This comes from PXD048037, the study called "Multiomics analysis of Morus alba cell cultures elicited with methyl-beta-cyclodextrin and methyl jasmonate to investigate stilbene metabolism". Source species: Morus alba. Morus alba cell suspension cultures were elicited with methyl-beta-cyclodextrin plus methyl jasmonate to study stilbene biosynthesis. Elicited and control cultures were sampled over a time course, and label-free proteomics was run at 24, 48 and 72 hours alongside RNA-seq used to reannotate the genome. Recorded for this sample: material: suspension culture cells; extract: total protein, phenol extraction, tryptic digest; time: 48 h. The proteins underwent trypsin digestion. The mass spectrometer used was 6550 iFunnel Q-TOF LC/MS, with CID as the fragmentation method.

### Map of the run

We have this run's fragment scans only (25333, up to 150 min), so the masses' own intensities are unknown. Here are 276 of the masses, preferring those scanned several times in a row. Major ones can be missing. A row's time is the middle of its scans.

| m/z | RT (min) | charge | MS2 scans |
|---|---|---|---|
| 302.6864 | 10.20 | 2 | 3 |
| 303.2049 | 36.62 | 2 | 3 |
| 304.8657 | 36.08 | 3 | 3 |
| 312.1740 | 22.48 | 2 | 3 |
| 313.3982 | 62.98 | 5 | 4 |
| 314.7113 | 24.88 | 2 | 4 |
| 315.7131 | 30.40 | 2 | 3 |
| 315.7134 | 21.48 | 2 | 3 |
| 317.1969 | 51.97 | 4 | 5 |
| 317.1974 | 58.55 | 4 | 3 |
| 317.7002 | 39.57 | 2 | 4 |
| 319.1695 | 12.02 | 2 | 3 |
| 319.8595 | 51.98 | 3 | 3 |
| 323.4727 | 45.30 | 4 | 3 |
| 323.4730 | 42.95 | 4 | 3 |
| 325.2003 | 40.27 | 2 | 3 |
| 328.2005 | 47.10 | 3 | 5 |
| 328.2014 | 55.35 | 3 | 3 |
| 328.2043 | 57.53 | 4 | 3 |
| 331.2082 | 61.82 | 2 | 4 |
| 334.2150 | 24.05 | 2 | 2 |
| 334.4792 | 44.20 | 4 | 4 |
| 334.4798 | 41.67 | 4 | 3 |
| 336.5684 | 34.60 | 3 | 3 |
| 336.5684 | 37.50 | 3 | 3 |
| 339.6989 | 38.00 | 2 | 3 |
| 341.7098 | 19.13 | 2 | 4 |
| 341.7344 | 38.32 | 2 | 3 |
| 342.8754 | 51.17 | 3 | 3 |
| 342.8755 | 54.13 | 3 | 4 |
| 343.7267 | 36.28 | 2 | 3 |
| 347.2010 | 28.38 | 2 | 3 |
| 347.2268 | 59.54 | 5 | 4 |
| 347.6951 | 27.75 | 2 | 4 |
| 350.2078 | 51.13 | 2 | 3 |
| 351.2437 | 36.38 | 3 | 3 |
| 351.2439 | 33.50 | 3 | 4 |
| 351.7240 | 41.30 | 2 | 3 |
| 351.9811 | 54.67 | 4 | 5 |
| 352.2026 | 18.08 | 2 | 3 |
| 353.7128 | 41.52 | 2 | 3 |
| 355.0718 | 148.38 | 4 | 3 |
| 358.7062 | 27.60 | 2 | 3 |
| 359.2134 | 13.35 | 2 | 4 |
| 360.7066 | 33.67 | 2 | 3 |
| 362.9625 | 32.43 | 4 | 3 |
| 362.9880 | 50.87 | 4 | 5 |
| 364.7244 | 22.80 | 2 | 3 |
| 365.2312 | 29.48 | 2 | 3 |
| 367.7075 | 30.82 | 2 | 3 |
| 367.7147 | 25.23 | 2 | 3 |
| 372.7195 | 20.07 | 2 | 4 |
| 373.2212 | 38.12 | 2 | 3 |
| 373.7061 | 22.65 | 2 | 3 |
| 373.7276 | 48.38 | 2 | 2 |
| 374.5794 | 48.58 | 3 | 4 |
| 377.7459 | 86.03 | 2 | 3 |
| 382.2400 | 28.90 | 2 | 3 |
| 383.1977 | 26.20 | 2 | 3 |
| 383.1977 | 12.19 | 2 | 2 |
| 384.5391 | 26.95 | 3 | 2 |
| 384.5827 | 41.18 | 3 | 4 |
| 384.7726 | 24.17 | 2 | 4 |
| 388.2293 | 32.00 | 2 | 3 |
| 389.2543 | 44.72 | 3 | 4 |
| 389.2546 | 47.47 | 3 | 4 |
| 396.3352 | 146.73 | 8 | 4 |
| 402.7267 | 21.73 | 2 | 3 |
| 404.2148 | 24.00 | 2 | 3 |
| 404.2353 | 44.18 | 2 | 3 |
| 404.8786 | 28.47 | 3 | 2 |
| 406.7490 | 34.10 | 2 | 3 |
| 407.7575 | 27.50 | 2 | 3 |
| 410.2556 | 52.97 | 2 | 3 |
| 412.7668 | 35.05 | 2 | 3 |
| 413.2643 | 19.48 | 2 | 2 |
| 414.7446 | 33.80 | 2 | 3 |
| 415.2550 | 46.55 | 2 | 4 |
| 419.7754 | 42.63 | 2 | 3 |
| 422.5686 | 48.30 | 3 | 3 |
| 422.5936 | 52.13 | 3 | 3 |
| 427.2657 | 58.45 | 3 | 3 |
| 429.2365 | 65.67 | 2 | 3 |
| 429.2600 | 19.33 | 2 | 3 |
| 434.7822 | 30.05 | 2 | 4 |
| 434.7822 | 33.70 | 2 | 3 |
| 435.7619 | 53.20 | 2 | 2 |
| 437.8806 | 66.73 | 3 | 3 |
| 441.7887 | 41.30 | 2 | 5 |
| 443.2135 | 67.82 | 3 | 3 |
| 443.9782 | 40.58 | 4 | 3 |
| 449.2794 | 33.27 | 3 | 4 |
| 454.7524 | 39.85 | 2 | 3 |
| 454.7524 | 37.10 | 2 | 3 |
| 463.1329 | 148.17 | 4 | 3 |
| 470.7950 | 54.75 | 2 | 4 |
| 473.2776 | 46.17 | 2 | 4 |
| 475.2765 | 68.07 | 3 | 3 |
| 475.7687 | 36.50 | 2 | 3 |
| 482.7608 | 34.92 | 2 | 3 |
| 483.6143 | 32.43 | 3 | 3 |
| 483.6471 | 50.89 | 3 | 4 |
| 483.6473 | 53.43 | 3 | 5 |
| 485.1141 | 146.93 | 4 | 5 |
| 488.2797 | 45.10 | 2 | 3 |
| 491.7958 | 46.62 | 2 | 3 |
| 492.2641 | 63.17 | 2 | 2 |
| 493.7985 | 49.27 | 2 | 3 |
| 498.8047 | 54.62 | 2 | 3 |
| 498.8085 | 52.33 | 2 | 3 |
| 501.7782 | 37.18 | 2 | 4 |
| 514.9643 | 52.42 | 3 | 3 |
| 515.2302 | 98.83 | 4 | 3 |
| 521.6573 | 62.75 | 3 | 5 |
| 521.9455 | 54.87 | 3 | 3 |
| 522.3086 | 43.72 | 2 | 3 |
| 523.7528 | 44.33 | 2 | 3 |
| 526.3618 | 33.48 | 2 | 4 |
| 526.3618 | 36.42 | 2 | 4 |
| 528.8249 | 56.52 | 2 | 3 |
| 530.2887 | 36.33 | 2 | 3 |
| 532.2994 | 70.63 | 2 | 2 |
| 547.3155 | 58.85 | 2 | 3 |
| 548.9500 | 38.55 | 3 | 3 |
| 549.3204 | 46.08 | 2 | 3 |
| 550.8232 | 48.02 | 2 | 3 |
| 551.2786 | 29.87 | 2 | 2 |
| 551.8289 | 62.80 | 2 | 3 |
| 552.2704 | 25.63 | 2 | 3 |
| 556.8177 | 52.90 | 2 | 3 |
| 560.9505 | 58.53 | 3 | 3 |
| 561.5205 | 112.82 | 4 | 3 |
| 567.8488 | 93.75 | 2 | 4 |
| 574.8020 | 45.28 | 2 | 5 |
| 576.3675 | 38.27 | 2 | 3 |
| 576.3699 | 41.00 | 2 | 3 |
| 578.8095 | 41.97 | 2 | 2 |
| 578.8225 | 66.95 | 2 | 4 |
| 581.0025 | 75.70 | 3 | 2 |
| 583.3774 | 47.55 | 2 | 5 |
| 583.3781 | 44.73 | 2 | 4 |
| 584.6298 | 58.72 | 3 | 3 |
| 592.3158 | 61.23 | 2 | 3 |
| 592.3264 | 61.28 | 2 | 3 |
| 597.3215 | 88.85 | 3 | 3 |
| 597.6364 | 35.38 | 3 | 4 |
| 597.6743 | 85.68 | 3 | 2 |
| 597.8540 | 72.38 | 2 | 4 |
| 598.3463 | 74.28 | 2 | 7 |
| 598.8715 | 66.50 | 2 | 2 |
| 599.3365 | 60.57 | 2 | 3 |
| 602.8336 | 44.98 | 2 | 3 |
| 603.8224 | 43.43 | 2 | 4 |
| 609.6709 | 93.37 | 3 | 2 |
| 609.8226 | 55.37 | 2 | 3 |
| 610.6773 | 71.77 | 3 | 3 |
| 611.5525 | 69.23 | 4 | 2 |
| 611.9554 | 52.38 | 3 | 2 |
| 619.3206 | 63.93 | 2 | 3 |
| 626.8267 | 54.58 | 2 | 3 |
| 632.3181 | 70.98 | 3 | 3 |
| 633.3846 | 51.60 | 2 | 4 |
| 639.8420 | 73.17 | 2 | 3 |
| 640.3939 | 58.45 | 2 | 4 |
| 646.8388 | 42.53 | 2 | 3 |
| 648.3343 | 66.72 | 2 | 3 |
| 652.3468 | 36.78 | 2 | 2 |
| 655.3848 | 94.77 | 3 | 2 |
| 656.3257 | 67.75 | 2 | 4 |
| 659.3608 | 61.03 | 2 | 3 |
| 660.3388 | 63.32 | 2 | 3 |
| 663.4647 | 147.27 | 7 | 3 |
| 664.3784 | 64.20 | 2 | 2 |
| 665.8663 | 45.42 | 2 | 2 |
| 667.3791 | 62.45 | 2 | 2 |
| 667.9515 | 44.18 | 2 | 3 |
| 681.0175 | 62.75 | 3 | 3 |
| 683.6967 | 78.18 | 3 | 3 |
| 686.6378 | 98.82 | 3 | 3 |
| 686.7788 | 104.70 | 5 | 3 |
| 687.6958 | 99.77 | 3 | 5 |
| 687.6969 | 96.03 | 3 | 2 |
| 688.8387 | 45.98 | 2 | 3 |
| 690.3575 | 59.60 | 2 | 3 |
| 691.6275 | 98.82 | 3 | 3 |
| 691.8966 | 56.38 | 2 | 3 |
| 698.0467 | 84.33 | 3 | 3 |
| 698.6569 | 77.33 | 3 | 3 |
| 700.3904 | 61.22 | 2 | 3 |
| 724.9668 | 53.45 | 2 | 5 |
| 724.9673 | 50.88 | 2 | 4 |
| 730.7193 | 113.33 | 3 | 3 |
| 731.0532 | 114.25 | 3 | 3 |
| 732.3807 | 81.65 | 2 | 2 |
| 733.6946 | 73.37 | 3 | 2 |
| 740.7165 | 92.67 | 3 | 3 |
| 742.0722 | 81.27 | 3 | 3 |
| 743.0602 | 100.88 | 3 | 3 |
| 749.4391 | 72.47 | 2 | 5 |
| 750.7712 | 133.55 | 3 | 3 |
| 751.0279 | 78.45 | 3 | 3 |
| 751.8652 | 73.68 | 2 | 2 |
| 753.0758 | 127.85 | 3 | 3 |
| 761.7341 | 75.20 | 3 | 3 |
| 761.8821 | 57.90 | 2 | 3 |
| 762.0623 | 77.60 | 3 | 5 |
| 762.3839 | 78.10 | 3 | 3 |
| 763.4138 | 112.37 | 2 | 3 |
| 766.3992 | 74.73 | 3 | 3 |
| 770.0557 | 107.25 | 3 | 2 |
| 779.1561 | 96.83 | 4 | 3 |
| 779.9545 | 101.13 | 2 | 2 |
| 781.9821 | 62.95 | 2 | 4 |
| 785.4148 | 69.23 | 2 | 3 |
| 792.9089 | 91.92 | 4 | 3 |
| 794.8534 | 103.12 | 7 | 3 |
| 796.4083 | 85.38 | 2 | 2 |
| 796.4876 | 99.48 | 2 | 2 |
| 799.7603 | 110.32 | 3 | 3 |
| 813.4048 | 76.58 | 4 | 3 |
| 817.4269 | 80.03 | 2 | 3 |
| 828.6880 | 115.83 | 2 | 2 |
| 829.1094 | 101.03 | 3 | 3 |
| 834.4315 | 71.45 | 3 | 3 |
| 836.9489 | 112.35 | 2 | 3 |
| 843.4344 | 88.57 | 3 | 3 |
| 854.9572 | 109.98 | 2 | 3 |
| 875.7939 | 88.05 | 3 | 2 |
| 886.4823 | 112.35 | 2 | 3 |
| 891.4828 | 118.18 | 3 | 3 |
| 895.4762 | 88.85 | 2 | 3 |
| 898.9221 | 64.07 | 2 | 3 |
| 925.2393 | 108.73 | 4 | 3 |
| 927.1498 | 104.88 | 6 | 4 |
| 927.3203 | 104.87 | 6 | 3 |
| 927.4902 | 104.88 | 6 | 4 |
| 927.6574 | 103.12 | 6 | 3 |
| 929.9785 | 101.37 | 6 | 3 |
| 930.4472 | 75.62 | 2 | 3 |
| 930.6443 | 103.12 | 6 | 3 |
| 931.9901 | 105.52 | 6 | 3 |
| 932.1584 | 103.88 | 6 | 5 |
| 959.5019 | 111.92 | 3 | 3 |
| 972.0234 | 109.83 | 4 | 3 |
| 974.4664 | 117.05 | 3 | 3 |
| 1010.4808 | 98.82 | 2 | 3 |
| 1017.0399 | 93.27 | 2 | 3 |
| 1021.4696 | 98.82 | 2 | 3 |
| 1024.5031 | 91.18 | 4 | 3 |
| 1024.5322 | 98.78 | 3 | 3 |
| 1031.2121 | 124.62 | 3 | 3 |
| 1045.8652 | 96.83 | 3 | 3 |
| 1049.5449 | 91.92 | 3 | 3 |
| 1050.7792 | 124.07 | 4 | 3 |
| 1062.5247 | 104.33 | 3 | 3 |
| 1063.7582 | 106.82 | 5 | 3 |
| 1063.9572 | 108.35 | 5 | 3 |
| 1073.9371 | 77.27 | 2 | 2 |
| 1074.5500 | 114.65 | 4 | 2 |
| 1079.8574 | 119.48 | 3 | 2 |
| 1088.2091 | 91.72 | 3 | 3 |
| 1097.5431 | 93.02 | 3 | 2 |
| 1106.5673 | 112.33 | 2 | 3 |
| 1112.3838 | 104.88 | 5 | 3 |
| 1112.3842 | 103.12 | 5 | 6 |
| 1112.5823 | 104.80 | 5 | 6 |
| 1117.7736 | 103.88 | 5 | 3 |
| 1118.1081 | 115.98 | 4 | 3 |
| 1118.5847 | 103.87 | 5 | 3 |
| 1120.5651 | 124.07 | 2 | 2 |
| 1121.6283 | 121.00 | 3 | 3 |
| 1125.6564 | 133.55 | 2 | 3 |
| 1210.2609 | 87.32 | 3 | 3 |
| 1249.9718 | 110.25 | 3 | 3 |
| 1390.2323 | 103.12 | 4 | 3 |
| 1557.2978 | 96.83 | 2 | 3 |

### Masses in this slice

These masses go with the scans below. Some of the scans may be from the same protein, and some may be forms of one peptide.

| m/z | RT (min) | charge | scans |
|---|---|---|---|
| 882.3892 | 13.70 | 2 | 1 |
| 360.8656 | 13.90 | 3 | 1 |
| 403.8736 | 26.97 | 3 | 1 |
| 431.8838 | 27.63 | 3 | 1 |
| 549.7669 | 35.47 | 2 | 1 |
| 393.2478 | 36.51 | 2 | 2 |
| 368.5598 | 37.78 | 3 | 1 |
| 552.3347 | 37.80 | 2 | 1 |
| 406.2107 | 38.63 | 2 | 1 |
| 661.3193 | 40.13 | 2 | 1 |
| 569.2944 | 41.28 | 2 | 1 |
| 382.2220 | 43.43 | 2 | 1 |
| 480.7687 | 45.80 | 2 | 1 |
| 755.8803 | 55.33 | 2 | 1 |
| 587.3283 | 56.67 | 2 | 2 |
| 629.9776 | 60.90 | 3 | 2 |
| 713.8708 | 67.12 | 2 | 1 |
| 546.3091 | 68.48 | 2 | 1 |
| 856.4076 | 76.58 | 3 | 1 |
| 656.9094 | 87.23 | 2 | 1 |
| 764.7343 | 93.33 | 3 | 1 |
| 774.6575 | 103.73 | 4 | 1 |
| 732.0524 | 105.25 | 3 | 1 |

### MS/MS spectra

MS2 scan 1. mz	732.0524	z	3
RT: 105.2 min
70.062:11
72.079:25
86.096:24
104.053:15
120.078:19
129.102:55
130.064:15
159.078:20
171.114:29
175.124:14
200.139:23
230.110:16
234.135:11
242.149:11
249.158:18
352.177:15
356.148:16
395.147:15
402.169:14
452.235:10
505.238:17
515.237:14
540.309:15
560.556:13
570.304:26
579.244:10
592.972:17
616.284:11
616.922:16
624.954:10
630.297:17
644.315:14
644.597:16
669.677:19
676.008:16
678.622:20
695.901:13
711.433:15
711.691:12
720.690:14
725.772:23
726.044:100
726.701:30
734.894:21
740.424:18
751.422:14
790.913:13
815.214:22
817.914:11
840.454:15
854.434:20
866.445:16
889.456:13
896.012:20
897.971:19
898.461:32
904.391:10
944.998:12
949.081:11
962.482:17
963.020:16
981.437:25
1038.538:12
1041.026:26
ID: IGTQDVNDVLTAIDHVIDAGK
P(correct): 90%
Source protein: Acylamino-acid-releasing enzyme (L484_010277, W9R9J3, Morus notabilis)
Ions assigned:
* 72.079 = immonium V
* 86.096 = immonium L/I
* 129.102 = y1-H2O
* 171.114 = b2
* 515.237 = b5
* 570.304 = y11²⁺
* 726.044 = p-H2O³⁺
* 790.913 = y15²⁺
* 840.454 = y16²⁺
* 854.434 = y8
* 889.456 = y17-NH3²⁺
* 897.971 = y17²⁺
* 1038.538 = y10
* 1041.026 = y20²⁺

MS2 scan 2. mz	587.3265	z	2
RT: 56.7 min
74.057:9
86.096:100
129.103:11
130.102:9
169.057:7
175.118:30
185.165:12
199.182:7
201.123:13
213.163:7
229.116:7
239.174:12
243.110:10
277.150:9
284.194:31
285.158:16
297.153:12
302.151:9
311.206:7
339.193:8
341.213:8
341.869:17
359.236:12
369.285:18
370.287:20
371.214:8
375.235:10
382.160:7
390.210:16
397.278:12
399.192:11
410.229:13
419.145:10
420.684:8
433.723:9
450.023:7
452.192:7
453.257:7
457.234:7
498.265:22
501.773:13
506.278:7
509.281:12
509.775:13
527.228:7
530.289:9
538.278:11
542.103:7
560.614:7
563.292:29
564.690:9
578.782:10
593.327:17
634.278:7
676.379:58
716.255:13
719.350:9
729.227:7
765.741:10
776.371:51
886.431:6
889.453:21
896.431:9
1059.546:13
ID: GVQNVIGMSLR
P(correct): 99%
Source protein: Glycoside hydrolase family 5 domain-containing protein (L484_027655, W9RKI9, Morus notabilis)
Ions assigned:
* 86.096 = immonium L/I
* 129.103 = a2
* 175.118 = y1
* 285.158 = b3
* 302.151 = IGM internal
* 375.235 = y3
* 399.192 = b4
* 498.265 = b5
* 506.278 = y4
* 509.281 = y9²⁺
* 563.292 = y5
* 676.379 = y6
* 886.431 = b9

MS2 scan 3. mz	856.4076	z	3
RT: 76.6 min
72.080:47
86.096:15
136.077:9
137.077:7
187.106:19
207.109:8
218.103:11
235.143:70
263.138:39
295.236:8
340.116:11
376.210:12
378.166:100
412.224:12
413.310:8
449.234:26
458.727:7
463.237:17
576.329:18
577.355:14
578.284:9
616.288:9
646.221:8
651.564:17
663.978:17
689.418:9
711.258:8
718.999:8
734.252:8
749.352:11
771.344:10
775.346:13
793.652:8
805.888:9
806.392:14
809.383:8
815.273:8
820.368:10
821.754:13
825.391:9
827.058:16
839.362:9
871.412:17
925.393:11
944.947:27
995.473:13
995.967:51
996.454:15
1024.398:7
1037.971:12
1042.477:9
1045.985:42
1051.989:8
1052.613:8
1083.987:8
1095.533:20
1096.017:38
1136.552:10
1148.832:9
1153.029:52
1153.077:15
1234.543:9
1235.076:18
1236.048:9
ID: VYDVTTFMDDHPGGDEVLLSATGK
P(correct): 90%
Source protein: Cytochrome b5 isoform 1 (L484_001660, W9QM38, Morus notabilis)
Ions assigned:
* 72.080 = immonium V
* 86.096 = immonium L/I
* 136.077 = immonium Y
* 187.106 = y2-NH3
* 235.143 = a2
* 263.138 = b2
* 378.166 = b3
* 576.329 = y6
* 578.284 = b5
* 689.418 = y7
* 805.888 = y16²⁺
* 806.392 = y16²⁺ isotope
* 871.412 = y17²⁺
* 944.947 = y18²⁺
* 995.473 = y19²⁺
* 996.454 = b18²⁺
* 1045.985 = y20²⁺
* 1095.533 = y21²⁺
* 1153.029 = y22²⁺

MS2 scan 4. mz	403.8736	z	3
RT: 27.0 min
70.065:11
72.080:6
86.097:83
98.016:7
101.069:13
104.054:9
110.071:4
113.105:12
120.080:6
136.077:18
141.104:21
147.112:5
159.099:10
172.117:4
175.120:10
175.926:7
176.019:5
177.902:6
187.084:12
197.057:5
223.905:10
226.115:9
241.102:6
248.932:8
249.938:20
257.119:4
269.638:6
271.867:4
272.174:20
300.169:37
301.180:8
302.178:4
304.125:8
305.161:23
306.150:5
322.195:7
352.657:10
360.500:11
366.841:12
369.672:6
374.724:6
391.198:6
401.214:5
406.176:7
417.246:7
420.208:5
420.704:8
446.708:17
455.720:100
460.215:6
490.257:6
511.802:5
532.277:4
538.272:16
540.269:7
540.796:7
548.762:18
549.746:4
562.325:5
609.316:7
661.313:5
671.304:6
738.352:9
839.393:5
ID: LWATEAHPER
P(correct): 99%
Source protein: Putative NAD(P)H-dependent oxidoreductase 1 (L484_012247, W9RMY9, Morus notabilis)
Ions assigned:
* 70.065 = immonium P
* 86.097 = immonium L/I
* 110.071 = immonium H
* 175.120 = y1
* 269.638 = y4²⁺
* 272.174 = a2
* 300.169 = b2
* 305.161 = y5²⁺
* 401.214 = y3
* 420.208 = y7²⁺
* 455.720 = y8²⁺
* 538.272 = y4
* 548.762 = y9²⁺
* 609.316 = y5
* 738.352 = y6
* 839.393 = y7

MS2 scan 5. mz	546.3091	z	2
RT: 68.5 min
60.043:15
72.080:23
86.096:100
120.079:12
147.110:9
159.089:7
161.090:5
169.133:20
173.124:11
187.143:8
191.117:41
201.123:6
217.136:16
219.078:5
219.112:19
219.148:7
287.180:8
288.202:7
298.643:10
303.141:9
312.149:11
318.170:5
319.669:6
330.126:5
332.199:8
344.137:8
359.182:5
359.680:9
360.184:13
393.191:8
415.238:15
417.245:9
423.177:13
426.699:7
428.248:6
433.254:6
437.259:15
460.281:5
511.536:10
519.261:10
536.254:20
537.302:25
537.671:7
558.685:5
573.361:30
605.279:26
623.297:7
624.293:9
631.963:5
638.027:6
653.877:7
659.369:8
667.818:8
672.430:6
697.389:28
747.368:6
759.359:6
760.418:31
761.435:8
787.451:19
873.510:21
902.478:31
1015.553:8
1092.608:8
ID: AFLTLEELR
P(correct): 98%
Source protein: Prefoldin subunit 1 (L484_003921, W9RLK5, Morus notabilis)
Ions assigned:
* 86.096 = immonium L/I
* 120.079 = immonium F
* 191.117 = a2
* 219.112 = b2
* 288.202 = y2
* 332.199 = b3
* 415.238 = b4-H2O
* 417.245 = y3
* 428.248 = y7-H2O²⁺
* 437.259 = y7²⁺
* 537.302 = p-H2O²⁺
* 659.369 = y5
* 760.418 = y6
* 873.510 = y7

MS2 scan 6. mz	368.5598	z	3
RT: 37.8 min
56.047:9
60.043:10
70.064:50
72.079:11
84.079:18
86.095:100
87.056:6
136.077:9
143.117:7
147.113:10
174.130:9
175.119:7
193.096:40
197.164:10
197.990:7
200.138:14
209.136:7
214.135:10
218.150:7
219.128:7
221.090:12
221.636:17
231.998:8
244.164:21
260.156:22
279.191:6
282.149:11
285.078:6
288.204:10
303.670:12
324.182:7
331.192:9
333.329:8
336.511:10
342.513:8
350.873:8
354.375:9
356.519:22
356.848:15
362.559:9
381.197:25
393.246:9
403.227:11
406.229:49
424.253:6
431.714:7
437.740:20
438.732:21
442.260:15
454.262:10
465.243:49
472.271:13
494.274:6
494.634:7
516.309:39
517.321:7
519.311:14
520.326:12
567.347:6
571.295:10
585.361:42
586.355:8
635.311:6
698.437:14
ID: KLETLLSTAK
P(correct): 98%
Source protein: Putative NAD(P)H-dependent oxidoreductase 1 (L484_012247, W9RMY9, Morus notabilis)
Ions assigned:
* 86.095 = immonium L/I
* 147.113 = y1
* 200.138 = y2-H2O
* 218.150 = y2
* 260.156 = y5²⁺
* 362.559 = p-H2O³⁺
* 393.246 = b7²⁺
* 406.229 = y4
* 454.262 = b4-H2O
* 472.271 = b4
* 519.311 = y5
* 567.347 = b5-H2O
* 585.361 = b5
* 698.437 = b6

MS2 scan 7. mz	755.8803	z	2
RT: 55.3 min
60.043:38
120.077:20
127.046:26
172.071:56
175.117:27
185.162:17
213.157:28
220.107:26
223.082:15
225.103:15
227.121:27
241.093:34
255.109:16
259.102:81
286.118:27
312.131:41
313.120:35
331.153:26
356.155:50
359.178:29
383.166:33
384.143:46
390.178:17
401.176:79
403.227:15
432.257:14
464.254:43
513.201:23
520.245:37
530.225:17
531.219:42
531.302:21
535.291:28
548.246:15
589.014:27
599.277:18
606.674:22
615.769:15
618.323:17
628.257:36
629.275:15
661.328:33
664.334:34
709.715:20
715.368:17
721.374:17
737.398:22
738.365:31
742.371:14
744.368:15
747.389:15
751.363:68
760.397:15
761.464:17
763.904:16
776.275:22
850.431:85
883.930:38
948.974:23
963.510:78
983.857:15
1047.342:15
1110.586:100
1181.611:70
ID: GNSAAFLVSEAGPYK
P(correct): 99%
Source protein: Putative NAD(P)H-dependent oxidoreductase 1 (L484_012247, W9RMY9, Morus notabilis)
Ions assigned:
* 172.071 = b2
* 185.162 = LV-CO internal
* 213.157 = LV internal
* 241.093 = b3-H2O
* 259.102 = b3
* 312.131 = b4-H2O
* 313.120 = b4-NH3
* 383.166 = b5-H2O
* 401.176 = b5
* 464.254 = y4
* 530.225 = b6-H2O
* 531.219 = b6-NH3
* 535.291 = y5
* 548.246 = b6
* 618.323 = y12-NH3²⁺
* 661.328 = b7
* 664.334 = y6
* 751.363 = y7
* 760.397 = b8
* 850.431 = y8
* 963.510 = y9
* 1110.586 = y10
* 1181.611 = y11

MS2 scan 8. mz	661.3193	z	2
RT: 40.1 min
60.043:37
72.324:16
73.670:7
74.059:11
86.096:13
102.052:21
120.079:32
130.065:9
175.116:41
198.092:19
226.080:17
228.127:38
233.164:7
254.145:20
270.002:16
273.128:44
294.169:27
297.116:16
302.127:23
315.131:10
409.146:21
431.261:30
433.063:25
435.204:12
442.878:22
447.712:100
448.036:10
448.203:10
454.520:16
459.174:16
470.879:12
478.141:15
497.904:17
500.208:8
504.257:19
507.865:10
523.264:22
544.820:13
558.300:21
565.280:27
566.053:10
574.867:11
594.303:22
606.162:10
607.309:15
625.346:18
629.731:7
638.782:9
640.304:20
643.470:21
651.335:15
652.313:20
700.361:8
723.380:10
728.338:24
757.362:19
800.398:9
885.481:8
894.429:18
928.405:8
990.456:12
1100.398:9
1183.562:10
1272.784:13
ID: [Formyl]-NTALHYAAGYGR
P(correct): 80%
Close rivals: NT[Formyl]ALHYAAGYGR (confidence 5%)
Source protein: Ankyrin repeat domain-containing protein 2 (L484_013768, W9QLS3, Morus notabilis)
Ions assigned under the best match:
* 86.096 = immonium L/I
* 175.116 = y1
* 226.080 = b2-H2O
* 297.116 = b3-H2O
* 315.131 = b3
* 435.204 = y4-NH3
* 447.712 = y8²⁺
* 504.257 = y9²⁺
* 523.264 = y5
* 565.280 = b5
* 594.303 = y6
* 652.313 = p-H2O²⁺
* 728.338 = b6
* 757.362 = y7
* 894.429 = y8

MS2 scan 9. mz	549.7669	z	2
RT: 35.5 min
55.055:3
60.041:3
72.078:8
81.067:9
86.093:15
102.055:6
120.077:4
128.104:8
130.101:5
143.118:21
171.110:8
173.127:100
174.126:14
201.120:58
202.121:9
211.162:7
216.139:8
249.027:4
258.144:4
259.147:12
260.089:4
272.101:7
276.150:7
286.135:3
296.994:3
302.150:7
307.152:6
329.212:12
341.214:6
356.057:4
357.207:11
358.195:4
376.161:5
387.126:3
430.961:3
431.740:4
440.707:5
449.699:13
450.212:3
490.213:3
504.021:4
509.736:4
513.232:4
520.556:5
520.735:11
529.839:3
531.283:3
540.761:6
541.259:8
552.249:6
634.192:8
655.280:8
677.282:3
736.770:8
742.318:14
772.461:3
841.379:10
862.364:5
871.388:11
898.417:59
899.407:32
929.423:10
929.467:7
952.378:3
ID: SIGVSNFSC[Carbamidomethyl]K
P(correct): 90%
Source protein: Putative NAD(P)H-dependent oxidoreductase 1 (L484_012247, W9RMY9, Morus notabilis)
Ions assigned:
* 72.078 = immonium V
* 86.093 = immonium L/I
* 120.077 = immonium F
* 143.118 = IG-CO internal
* 171.110 = IG internal
* 173.127 = a2
* 201.120 = b2
* 258.144 = b3
* 329.212 = a4
* 357.207 = b4
* 376.161 = y3-H2O
* 440.707 = y8-H2O²⁺
* 449.699 = y8²⁺
* 540.761 = p-H2O²⁺
* 541.259 = p-NH3²⁺
* 655.280 = y5
* 742.318 = y6
* 841.379 = y7
* 898.417 = y8

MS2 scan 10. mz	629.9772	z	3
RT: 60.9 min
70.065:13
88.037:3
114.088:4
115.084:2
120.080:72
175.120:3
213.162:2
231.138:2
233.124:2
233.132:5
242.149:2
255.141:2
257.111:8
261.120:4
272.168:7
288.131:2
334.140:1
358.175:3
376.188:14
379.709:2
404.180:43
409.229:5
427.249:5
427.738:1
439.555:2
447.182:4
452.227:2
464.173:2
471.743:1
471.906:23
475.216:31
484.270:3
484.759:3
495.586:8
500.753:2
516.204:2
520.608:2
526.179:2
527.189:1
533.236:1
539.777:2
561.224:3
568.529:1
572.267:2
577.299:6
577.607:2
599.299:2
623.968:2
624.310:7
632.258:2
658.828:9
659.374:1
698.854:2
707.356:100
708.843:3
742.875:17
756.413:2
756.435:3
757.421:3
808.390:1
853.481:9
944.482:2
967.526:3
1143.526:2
ID: unassigned

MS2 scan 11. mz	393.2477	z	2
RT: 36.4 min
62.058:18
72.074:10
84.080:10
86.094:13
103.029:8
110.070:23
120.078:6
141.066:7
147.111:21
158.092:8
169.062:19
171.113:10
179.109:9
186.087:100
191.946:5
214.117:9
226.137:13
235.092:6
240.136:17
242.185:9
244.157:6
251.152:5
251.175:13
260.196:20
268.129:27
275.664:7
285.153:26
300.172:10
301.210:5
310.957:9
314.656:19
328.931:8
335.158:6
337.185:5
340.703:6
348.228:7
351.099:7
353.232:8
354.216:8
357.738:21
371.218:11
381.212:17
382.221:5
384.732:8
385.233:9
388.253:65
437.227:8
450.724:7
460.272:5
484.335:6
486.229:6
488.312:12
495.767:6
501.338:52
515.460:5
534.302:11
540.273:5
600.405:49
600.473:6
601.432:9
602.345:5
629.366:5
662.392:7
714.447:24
ID: ANVLQLK
P(correct): 99%
Source protein: U1 small nuclear ribonucleoprotein 70 kDa (L484_026821, W9SDG3, Morus notabilis)
Ions assigned:
* 84.080 = immonium K-NH3
* 86.094 = immonium L/I
* 147.111 = y1
* 158.092 = a2
* 169.062 = b2-NH3
* 186.087 = b2
* 214.117 = NV internal
* 242.185 = y2-H2O
* 251.175 = y4²⁺
* 260.196 = y2
* 268.129 = b3-NH3
* 285.153 = b3
* 381.212 = b4-NH3
* 384.732 = p-NH3²⁺
* 388.253 = y3
* 501.338 = y4
* 600.405 = y5
* 714.447 = y6

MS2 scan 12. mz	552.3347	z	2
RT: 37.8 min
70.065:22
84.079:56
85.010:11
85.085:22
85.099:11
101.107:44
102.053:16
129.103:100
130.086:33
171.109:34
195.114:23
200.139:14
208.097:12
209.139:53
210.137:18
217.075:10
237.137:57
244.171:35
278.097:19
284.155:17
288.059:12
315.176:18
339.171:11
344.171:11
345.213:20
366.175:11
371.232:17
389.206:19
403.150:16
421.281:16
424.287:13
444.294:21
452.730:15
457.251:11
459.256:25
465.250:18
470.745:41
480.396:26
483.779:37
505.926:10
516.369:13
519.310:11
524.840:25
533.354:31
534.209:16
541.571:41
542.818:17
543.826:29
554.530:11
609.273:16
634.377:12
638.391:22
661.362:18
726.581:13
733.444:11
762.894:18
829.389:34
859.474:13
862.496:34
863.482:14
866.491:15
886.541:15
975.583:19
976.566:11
ID: KLETLLSTAK
P(correct): 90%
Source protein: Putative NAD(P)H-dependent oxidoreductase 1 (L484_012247, W9RMY9, Morus notabilis)
Ions assigned:
* 101.107 = a1
* 129.103 = y1-H2O
* 130.086 = y1-NH3
* 371.232 = b3
* 389.206 = y4-NH3
* 519.310 = y5
* 543.826 = p-NH3²⁺
* 733.444 = y7
* 862.496 = y8
* 886.541 = b8
* 975.583 = y9

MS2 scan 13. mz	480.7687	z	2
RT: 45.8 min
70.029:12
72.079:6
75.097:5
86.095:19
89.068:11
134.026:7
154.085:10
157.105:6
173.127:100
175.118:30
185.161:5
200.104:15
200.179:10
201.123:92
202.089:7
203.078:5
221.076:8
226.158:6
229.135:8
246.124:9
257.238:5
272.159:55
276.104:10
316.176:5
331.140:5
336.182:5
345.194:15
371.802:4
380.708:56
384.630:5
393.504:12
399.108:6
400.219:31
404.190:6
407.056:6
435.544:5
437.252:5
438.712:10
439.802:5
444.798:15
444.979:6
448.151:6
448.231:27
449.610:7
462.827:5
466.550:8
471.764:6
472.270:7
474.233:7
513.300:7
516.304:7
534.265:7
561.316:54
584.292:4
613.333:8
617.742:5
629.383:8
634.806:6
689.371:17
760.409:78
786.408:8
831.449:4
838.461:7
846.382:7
ID: SLAQIC[Carbamidomethyl]LR
P(correct): 99%
Source protein: Putative NAD(P)H-dependent oxidoreductase 1 (L484_012247, W9RMY9, Morus notabilis)
Ions assigned:
* 86.095 = immonium L/I
* 173.127 = a2
* 175.118 = y1
* 200.104 = AQ internal
* 201.123 = b2
* 272.159 = b3
* 345.194 = y5²⁺
* 380.708 = y6²⁺
* 400.219 = b4
* 437.252 = y7²⁺
* 448.231 = y3
* 471.764 = p-H2O²⁺
* 513.300 = b5
* 561.316 = y4
* 689.371 = y5
* 760.409 = y6
* 786.408 = b7

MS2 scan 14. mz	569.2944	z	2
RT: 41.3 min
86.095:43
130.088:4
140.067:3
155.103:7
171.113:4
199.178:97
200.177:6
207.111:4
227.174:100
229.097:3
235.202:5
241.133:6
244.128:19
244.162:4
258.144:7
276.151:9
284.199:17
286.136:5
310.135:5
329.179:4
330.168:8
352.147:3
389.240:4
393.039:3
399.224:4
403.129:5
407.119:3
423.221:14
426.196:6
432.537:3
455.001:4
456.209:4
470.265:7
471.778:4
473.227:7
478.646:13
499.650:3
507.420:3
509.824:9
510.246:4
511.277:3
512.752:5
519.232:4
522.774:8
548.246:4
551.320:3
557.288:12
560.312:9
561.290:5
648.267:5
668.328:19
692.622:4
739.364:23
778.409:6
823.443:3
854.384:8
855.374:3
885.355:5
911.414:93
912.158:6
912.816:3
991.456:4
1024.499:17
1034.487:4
ID: LLGDASASFEK
P(correct): 99%
Source protein: fumarate hydratase (L484_007482, W9RTY2, Morus notabilis)
Ions assigned:
* 86.095 = immonium L/I
* 130.088 = y1-NH3
* 171.113 = LG internal
* 199.178 = a2
* 227.174 = b2
* 258.144 = y2-H2O
* 276.151 = y2
* 284.199 = b3
* 399.224 = b4
* 423.221 = y3
* 456.209 = y9²⁺
* 470.265 = b5
* 512.752 = y10²⁺
* 557.288 = b6
* 668.328 = y6
* 739.364 = y7
* 854.384 = y8
* 911.414 = y9
* 991.456 = b10
* 1024.499 = y10

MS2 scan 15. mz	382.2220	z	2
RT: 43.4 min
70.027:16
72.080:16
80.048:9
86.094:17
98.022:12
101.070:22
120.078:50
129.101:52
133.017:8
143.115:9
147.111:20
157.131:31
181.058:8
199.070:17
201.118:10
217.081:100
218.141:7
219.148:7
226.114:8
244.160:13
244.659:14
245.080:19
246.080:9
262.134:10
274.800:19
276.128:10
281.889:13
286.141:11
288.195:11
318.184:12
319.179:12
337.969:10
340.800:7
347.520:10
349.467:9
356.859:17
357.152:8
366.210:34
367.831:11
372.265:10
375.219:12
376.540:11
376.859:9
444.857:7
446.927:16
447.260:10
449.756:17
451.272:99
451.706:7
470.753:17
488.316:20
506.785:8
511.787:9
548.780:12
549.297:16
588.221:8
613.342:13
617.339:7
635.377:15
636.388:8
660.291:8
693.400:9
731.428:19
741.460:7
ID: AGFLLDK
P(correct): 90%
Source protein: Glycoside hydrolase family 5 domain-containing protein (L484_027655, W9RKI9, Morus notabilis)
Ions assigned:
* 86.094 = immonium L/I
* 101.070 = a2
* 120.078 = immonium F
* 129.101 = y1-H2O
* 147.111 = y1
* 244.659 = y4²⁺
* 375.219 = y3
* 488.316 = y4
* 617.339 = b6
* 635.377 = y5

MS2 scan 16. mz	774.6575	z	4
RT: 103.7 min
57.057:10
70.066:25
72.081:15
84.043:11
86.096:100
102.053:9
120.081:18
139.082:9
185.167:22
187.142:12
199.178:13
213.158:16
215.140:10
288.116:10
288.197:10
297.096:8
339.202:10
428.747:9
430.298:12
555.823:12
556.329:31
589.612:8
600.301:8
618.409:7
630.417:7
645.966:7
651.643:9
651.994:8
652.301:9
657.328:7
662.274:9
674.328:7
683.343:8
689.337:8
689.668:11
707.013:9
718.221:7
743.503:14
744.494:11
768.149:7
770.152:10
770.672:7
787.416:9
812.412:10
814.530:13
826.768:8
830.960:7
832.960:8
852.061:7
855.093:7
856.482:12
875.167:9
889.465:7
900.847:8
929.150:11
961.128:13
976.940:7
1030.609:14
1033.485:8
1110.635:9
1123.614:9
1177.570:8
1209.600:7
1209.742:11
ID: [Formyl]-HFDTAHIYQTEKPLGDAISEALSLGLIK
P(correct): 25%
Source protein: Putative NAD(P)H-dependent oxidoreductase 1 (L484_012247, W9RMY9, Morus notabilis), if the peptide is right
Ions assigned:
* 70.066 = immonium P
* 84.043 = immonium E-H2O
* 86.096 = immonium L/I
* 120.081 = immonium F
* 187.142 = y3²⁺
* 288.116 = DTA internal
* 430.298 = y4
* 589.612 = b15³⁺
* 630.417 = y6
* 651.643 = b17³⁺
* 689.337 = b18³⁺
* 689.668 = b18³⁺ isotope
* 743.503 = y7
* 770.152 = p-H2O⁴⁺
* 814.530 = y8
* 856.482 = y24³⁺
* 1030.609 = y10
* 1033.485 = b18²⁺
* 1123.614 = y21²⁺

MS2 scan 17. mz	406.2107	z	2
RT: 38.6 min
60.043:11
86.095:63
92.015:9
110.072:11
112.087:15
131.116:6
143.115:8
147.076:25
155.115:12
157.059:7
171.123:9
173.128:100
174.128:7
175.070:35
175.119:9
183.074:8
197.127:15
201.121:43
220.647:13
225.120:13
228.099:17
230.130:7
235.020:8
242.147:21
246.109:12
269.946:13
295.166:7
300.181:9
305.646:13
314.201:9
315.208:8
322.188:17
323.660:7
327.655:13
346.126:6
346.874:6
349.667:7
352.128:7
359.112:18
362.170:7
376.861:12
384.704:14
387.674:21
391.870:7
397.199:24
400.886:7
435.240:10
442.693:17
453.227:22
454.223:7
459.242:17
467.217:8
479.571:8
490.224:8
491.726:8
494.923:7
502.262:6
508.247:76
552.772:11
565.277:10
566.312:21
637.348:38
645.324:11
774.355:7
ID: SSALMFR
P(correct): 99%
Source protein: Outer envelope pore protein 37 (L484_020346, W9RFB9, Morus notabilis)
Ions assigned:
* 86.095 = immonium L/I
* 112.087 = immonium R-NH3
* 147.076 = a2
* 157.059 = b2-H2O
* 175.070 = b2
* 175.119 = y1
* 228.099 = b3-H2O
* 246.109 = b3
* 322.188 = y2
* 453.227 = y3
* 566.312 = y4
* 637.348 = y5

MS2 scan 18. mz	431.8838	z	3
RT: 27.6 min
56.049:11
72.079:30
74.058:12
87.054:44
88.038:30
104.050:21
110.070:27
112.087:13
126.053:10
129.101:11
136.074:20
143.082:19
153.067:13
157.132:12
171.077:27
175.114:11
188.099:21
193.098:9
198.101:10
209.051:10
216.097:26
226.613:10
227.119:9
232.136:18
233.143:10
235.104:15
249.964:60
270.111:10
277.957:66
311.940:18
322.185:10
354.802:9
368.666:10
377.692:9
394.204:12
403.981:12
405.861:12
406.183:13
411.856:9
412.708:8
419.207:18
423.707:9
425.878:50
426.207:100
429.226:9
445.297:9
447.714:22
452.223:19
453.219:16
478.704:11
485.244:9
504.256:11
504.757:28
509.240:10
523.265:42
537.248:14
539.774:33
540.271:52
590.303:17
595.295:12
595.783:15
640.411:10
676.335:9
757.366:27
ID: NTALHYAAGYGR
P(correct): 99%
Source protein: Ankyrin repeat domain-containing protein 2 (L484_013768, W9QLS3, Morus notabilis)
Ions assigned:
* 87.054 = a1
* 110.070 = immonium H
* 112.087 = immonium R-NH3
* 136.074 = immonium Y
* 143.082 = AA internal
* 188.099 = a2
* 216.097 = b2
* 226.613 = y4²⁺
* 232.136 = y2
* 270.111 = b3-NH3
* 322.185 = ALH internal
* 412.708 = b8-H2O²⁺
* 425.878 = p-H2O³⁺
* 426.207 = p-NH3³⁺
* 447.714 = y8²⁺
* 452.223 = y4
* 504.256 = y9²⁺
* 523.265 = y5
* 539.774 = y10²⁺
* 590.303 = y11²⁺
* 757.366 = y7

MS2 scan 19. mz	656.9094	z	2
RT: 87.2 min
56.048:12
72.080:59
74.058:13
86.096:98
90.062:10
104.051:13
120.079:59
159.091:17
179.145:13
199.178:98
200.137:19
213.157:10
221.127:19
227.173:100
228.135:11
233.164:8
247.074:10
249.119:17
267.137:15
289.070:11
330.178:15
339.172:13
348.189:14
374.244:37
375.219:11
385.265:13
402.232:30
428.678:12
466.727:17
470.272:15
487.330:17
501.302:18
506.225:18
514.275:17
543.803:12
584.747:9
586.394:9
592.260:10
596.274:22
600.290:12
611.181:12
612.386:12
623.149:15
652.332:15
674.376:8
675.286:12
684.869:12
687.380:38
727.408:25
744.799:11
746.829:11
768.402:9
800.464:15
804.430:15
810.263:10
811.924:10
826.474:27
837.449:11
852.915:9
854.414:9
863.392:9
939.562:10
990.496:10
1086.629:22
ID: IIFLVDNIPIR
P(correct): 90%
Source protein: Xyloglucan endotransglucosylase/hydrolase (L484_021404, W9S6K2, Morus notabilis)
Ions assigned:
* 72.080 = immonium V
* 86.096 = immonium L/I
* 120.079 = immonium F
* 199.178 = a2
* 200.137 = NI-CO internal
* 227.173 = b2
* 228.135 = NI internal
* 374.244 = b3
* 487.330 = b4
* 586.394 = b5
* 612.386 = y5
* 727.408 = y6
* 826.474 = y7
* 939.562 = y8
* 1086.629 = y9

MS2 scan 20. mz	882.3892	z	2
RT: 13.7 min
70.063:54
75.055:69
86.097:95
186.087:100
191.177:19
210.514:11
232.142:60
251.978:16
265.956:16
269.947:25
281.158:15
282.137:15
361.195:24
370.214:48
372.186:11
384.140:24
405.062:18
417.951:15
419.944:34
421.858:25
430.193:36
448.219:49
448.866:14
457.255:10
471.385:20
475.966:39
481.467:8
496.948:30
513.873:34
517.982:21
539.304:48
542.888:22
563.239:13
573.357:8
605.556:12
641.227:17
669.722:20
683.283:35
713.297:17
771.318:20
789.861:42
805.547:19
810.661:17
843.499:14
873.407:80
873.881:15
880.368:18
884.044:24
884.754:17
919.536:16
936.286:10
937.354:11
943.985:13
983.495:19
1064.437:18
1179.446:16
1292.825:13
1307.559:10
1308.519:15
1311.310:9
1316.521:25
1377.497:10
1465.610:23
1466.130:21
ID: NALASGADKDEEDSEGR
P(correct): 99%
Source protein: Ankyrin repeat domain-containing protein 2 (L484_013768, W9QLS3, Morus notabilis)
Ions assigned:
* 86.097 = immonium L/I
* 186.087 = b2
* 232.142 = y2
* 281.158 = b3-H2O
* 370.214 = b4
* 430.193 = ADKD internal
* 448.219 = y4
* 563.239 = y5
* 789.861 = y15²⁺
* 873.881 = p-NH3²⁺
* 1064.437 = y9
* 1307.559 = y12
* 1465.610 = y14

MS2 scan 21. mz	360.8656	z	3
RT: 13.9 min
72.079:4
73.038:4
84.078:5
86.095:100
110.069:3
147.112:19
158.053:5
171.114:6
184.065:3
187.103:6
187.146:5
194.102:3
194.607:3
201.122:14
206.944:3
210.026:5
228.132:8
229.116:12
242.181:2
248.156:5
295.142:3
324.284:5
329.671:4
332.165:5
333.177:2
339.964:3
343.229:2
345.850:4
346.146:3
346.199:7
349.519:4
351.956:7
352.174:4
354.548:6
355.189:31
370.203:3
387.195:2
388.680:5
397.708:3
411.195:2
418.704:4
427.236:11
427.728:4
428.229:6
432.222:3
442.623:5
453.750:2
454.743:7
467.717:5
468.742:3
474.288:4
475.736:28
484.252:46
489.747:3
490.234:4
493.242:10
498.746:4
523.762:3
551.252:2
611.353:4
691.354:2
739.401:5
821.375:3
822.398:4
ID: LNNQHDVLK
P(correct): 99%
Source protein: Ankyrin repeat domain-containing protein 2 (L484_013768, W9QLS3, Morus notabilis)
Ions assigned:
* 72.079 = immonium V
* 86.095 = immonium L/I
* 110.069 = immonium H
* 147.112 = y1
* 228.132 = b2
* 295.142 = b5-H2O²⁺
* 355.189 = p-NH3³⁺
* 370.203 = y6²⁺
* 411.195 = b7²⁺
* 427.236 = y7²⁺
* 474.288 = y4
* 475.736 = y8-NH3²⁺
* 484.252 = y8²⁺
* 611.353 = y5
* 739.401 = y6
* 821.375 = b7

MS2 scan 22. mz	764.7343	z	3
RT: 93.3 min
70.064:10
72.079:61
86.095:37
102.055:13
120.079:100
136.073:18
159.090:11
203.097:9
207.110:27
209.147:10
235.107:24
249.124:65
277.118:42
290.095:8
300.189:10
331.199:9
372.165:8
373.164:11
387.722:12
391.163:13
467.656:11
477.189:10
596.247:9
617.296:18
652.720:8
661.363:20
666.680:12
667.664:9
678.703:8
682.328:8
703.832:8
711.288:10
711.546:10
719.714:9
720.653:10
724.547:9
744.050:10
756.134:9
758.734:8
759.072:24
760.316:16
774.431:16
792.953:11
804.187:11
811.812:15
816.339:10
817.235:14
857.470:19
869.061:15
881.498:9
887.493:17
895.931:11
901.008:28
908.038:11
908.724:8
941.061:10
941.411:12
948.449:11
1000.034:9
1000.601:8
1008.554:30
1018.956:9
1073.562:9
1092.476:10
ID: FENTSEALEAVTLLIDSKPSK
P(correct): 99%
Source protein: Nucleolar protein 58 (L484_010238, W9R469, Morus notabilis)
Ions assigned:
* 70.064 = immonium P
* 72.079 = immonium V
* 86.095 = immonium L/I
* 102.055 = immonium E
* 120.079 = immonium F
* 249.124 = a2
* 277.118 = b2
* 331.199 = y3
* 387.722 = y7²⁺
* 391.163 = b3
* 661.363 = y6
* 758.734 = p-H2O³⁺
* 759.072 = p-NH3³⁺
* 774.431 = y7
* 792.953 = y15²⁺
* 857.470 = y16²⁺
* 901.008 = y17²⁺
* 1000.034 = y19-NH3²⁺
* 1000.601 = y9
* 1008.554 = y19²⁺
* 1073.562 = b20²⁺
* 1092.476 = b10

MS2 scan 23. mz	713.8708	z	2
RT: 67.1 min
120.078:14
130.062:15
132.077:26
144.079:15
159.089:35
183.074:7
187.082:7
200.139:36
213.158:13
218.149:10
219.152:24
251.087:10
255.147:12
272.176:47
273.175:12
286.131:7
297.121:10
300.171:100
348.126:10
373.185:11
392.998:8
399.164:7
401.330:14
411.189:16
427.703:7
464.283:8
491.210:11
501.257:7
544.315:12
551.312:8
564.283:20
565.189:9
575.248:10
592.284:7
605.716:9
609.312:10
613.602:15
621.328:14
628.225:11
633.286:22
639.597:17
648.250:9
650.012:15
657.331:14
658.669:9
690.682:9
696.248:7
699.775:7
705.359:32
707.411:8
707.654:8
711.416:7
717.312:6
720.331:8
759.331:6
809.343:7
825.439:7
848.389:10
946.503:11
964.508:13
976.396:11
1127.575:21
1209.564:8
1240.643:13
ID: WLYEQGVSFVAK
P(correct): 99%
Source protein: Putative NAD(P)H-dependent oxidoreductase 1 (L484_012247, W9RMY9, Morus notabilis)
Ions assigned:
* 120.078 = immonium F
* 159.089 = immonium W
* 200.139 = y2-H2O
* 218.149 = y2
* 272.176 = a2
* 300.171 = b2
* 464.283 = y4
* 551.312 = y5
* 564.283 = y10²⁺
* 592.284 = b4
* 705.359 = p-NH3²⁺
* 707.411 = y7
* 720.331 = b5
* 759.331 = b6-H2O
* 946.503 = y9-H2O
* 964.508 = y9
* 1127.575 = y10
* 1209.564 = b10
* 1240.643 = y11

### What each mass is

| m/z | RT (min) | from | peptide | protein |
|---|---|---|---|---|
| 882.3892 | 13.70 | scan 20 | NALASGADKDEEDSEGR | Ankyrin repeat domain-containing protein 2 (W9QLS3) |
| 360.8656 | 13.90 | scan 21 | LNNQHDVLK | Ankyrin repeat domain-containing protein 2 (W9QLS3) |
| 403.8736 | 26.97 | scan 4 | LWATEAHPER | Putative NAD(P)H-dependent oxidoreductase 1 (W9RMY9) |
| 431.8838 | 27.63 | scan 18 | NTALHYAAGYGR | Ankyrin repeat domain-containing protein 2 (W9QLS3) |
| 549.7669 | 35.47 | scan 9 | SIGVSNFSC[Carbamidomethyl]K | Putative NAD(P)H-dependent oxidoreductase 1 (W9RMY9) |
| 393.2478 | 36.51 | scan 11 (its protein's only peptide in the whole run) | ANVLQLK | U1 small nuclear ribonucleoprotein 70 kDa (W9SDG3) (rests on one peptide) |
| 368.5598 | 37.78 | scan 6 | KLETLLSTAK | Putative NAD(P)H-dependent oxidoreductase 1 (W9RMY9) |
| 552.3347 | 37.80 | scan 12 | KLETLLSTAK | Putative NAD(P)H-dependent oxidoreductase 1 (W9RMY9) |
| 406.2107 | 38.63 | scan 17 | SSALMFR | Outer envelope pore protein 37 (W9RFB9) |
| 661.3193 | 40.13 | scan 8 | [Formyl]-NTALHYAAGYGR (site uncertain) | Ankyrin repeat domain-containing protein 2 (W9QLS3) |
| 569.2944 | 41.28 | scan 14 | LLGDASASFEK | fumarate hydratase (W9RTY2) |
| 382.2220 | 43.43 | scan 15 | AGFLLDK | Glycoside hydrolase family 5 domain-containing protein (W9RKI9) |
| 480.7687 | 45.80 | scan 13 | SLAQIC[Carbamidomethyl]LR | Putative NAD(P)H-dependent oxidoreductase 1 (W9RMY9) |
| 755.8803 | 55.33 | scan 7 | GNSAAFLVSEAGPYK | Putative NAD(P)H-dependent oxidoreductase 1 (W9RMY9) |
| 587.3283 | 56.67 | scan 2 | GVQNVIGMSLR | Glycoside hydrolase family 5 domain-containing protein (W9RKI9) |
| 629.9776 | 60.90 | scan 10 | unassigned | - |
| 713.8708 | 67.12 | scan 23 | WLYEQGVSFVAK | Putative NAD(P)H-dependent oxidoreductase 1 (W9RMY9) |
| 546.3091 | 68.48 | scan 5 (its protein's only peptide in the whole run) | AFLTLEELR | Prefoldin subunit 1 (W9RLK5) (rests on one peptide) |
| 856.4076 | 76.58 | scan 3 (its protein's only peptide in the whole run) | VYDVTTFMDDHPGGDEVLLSATGK | Cytochrome b5 isoform 1 (W9QM38) (rests on one peptide) |
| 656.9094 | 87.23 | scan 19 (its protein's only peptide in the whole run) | IIFLVDNIPIR | Xyloglucan endotransglucosylase/hydrolase (W9S6K2) (rests on one peptide) |
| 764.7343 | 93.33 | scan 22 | FENTSEALEAVTLLIDSKPSK | Nucleolar protein 58 (W9R469) |
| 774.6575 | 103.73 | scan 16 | [Formyl]-HFDTAHIYQTEKPLGDAISEALSLGLIK (only a guess) | Putative NAD(P)H-dependent oxidoreductase 1 (W9RMY9), if the peptide is right |
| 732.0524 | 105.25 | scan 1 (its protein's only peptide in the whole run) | IGTQDVNDVLTAIDHVIDAGK | Acylamino-acid-releasing enzyme (W9R9J3) (rests on one peptide) |

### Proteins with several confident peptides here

- Scans 2 and 15: 2 peptides of Glycoside hydrolase family 5 domain-containing protein (L484_027655, W9RKI9, Morus notabilis). These scans cover residues 202-212 and 307-313 of its 559 residues.
- Scans 4, 6, 7, 9, 12, 13 and 23: 6 peptides of Putative NAD(P)H-dependent oxidoreductase 1 (L484_012247, W9RMY9, Morus notabilis). These scans cover residues 87-96, 160-179, 246-265 and 299-313 of its 323 residues. Scan 16 may belong here too.
- Scans 8, 18, 20 and 21: 3 peptides of Ankyrin repeat domain-containing protein 2 (L484_013768, W9QLS3, Morus notabilis). These scans cover residues 324-340, 373-384 and 414-422 of its 430 residues.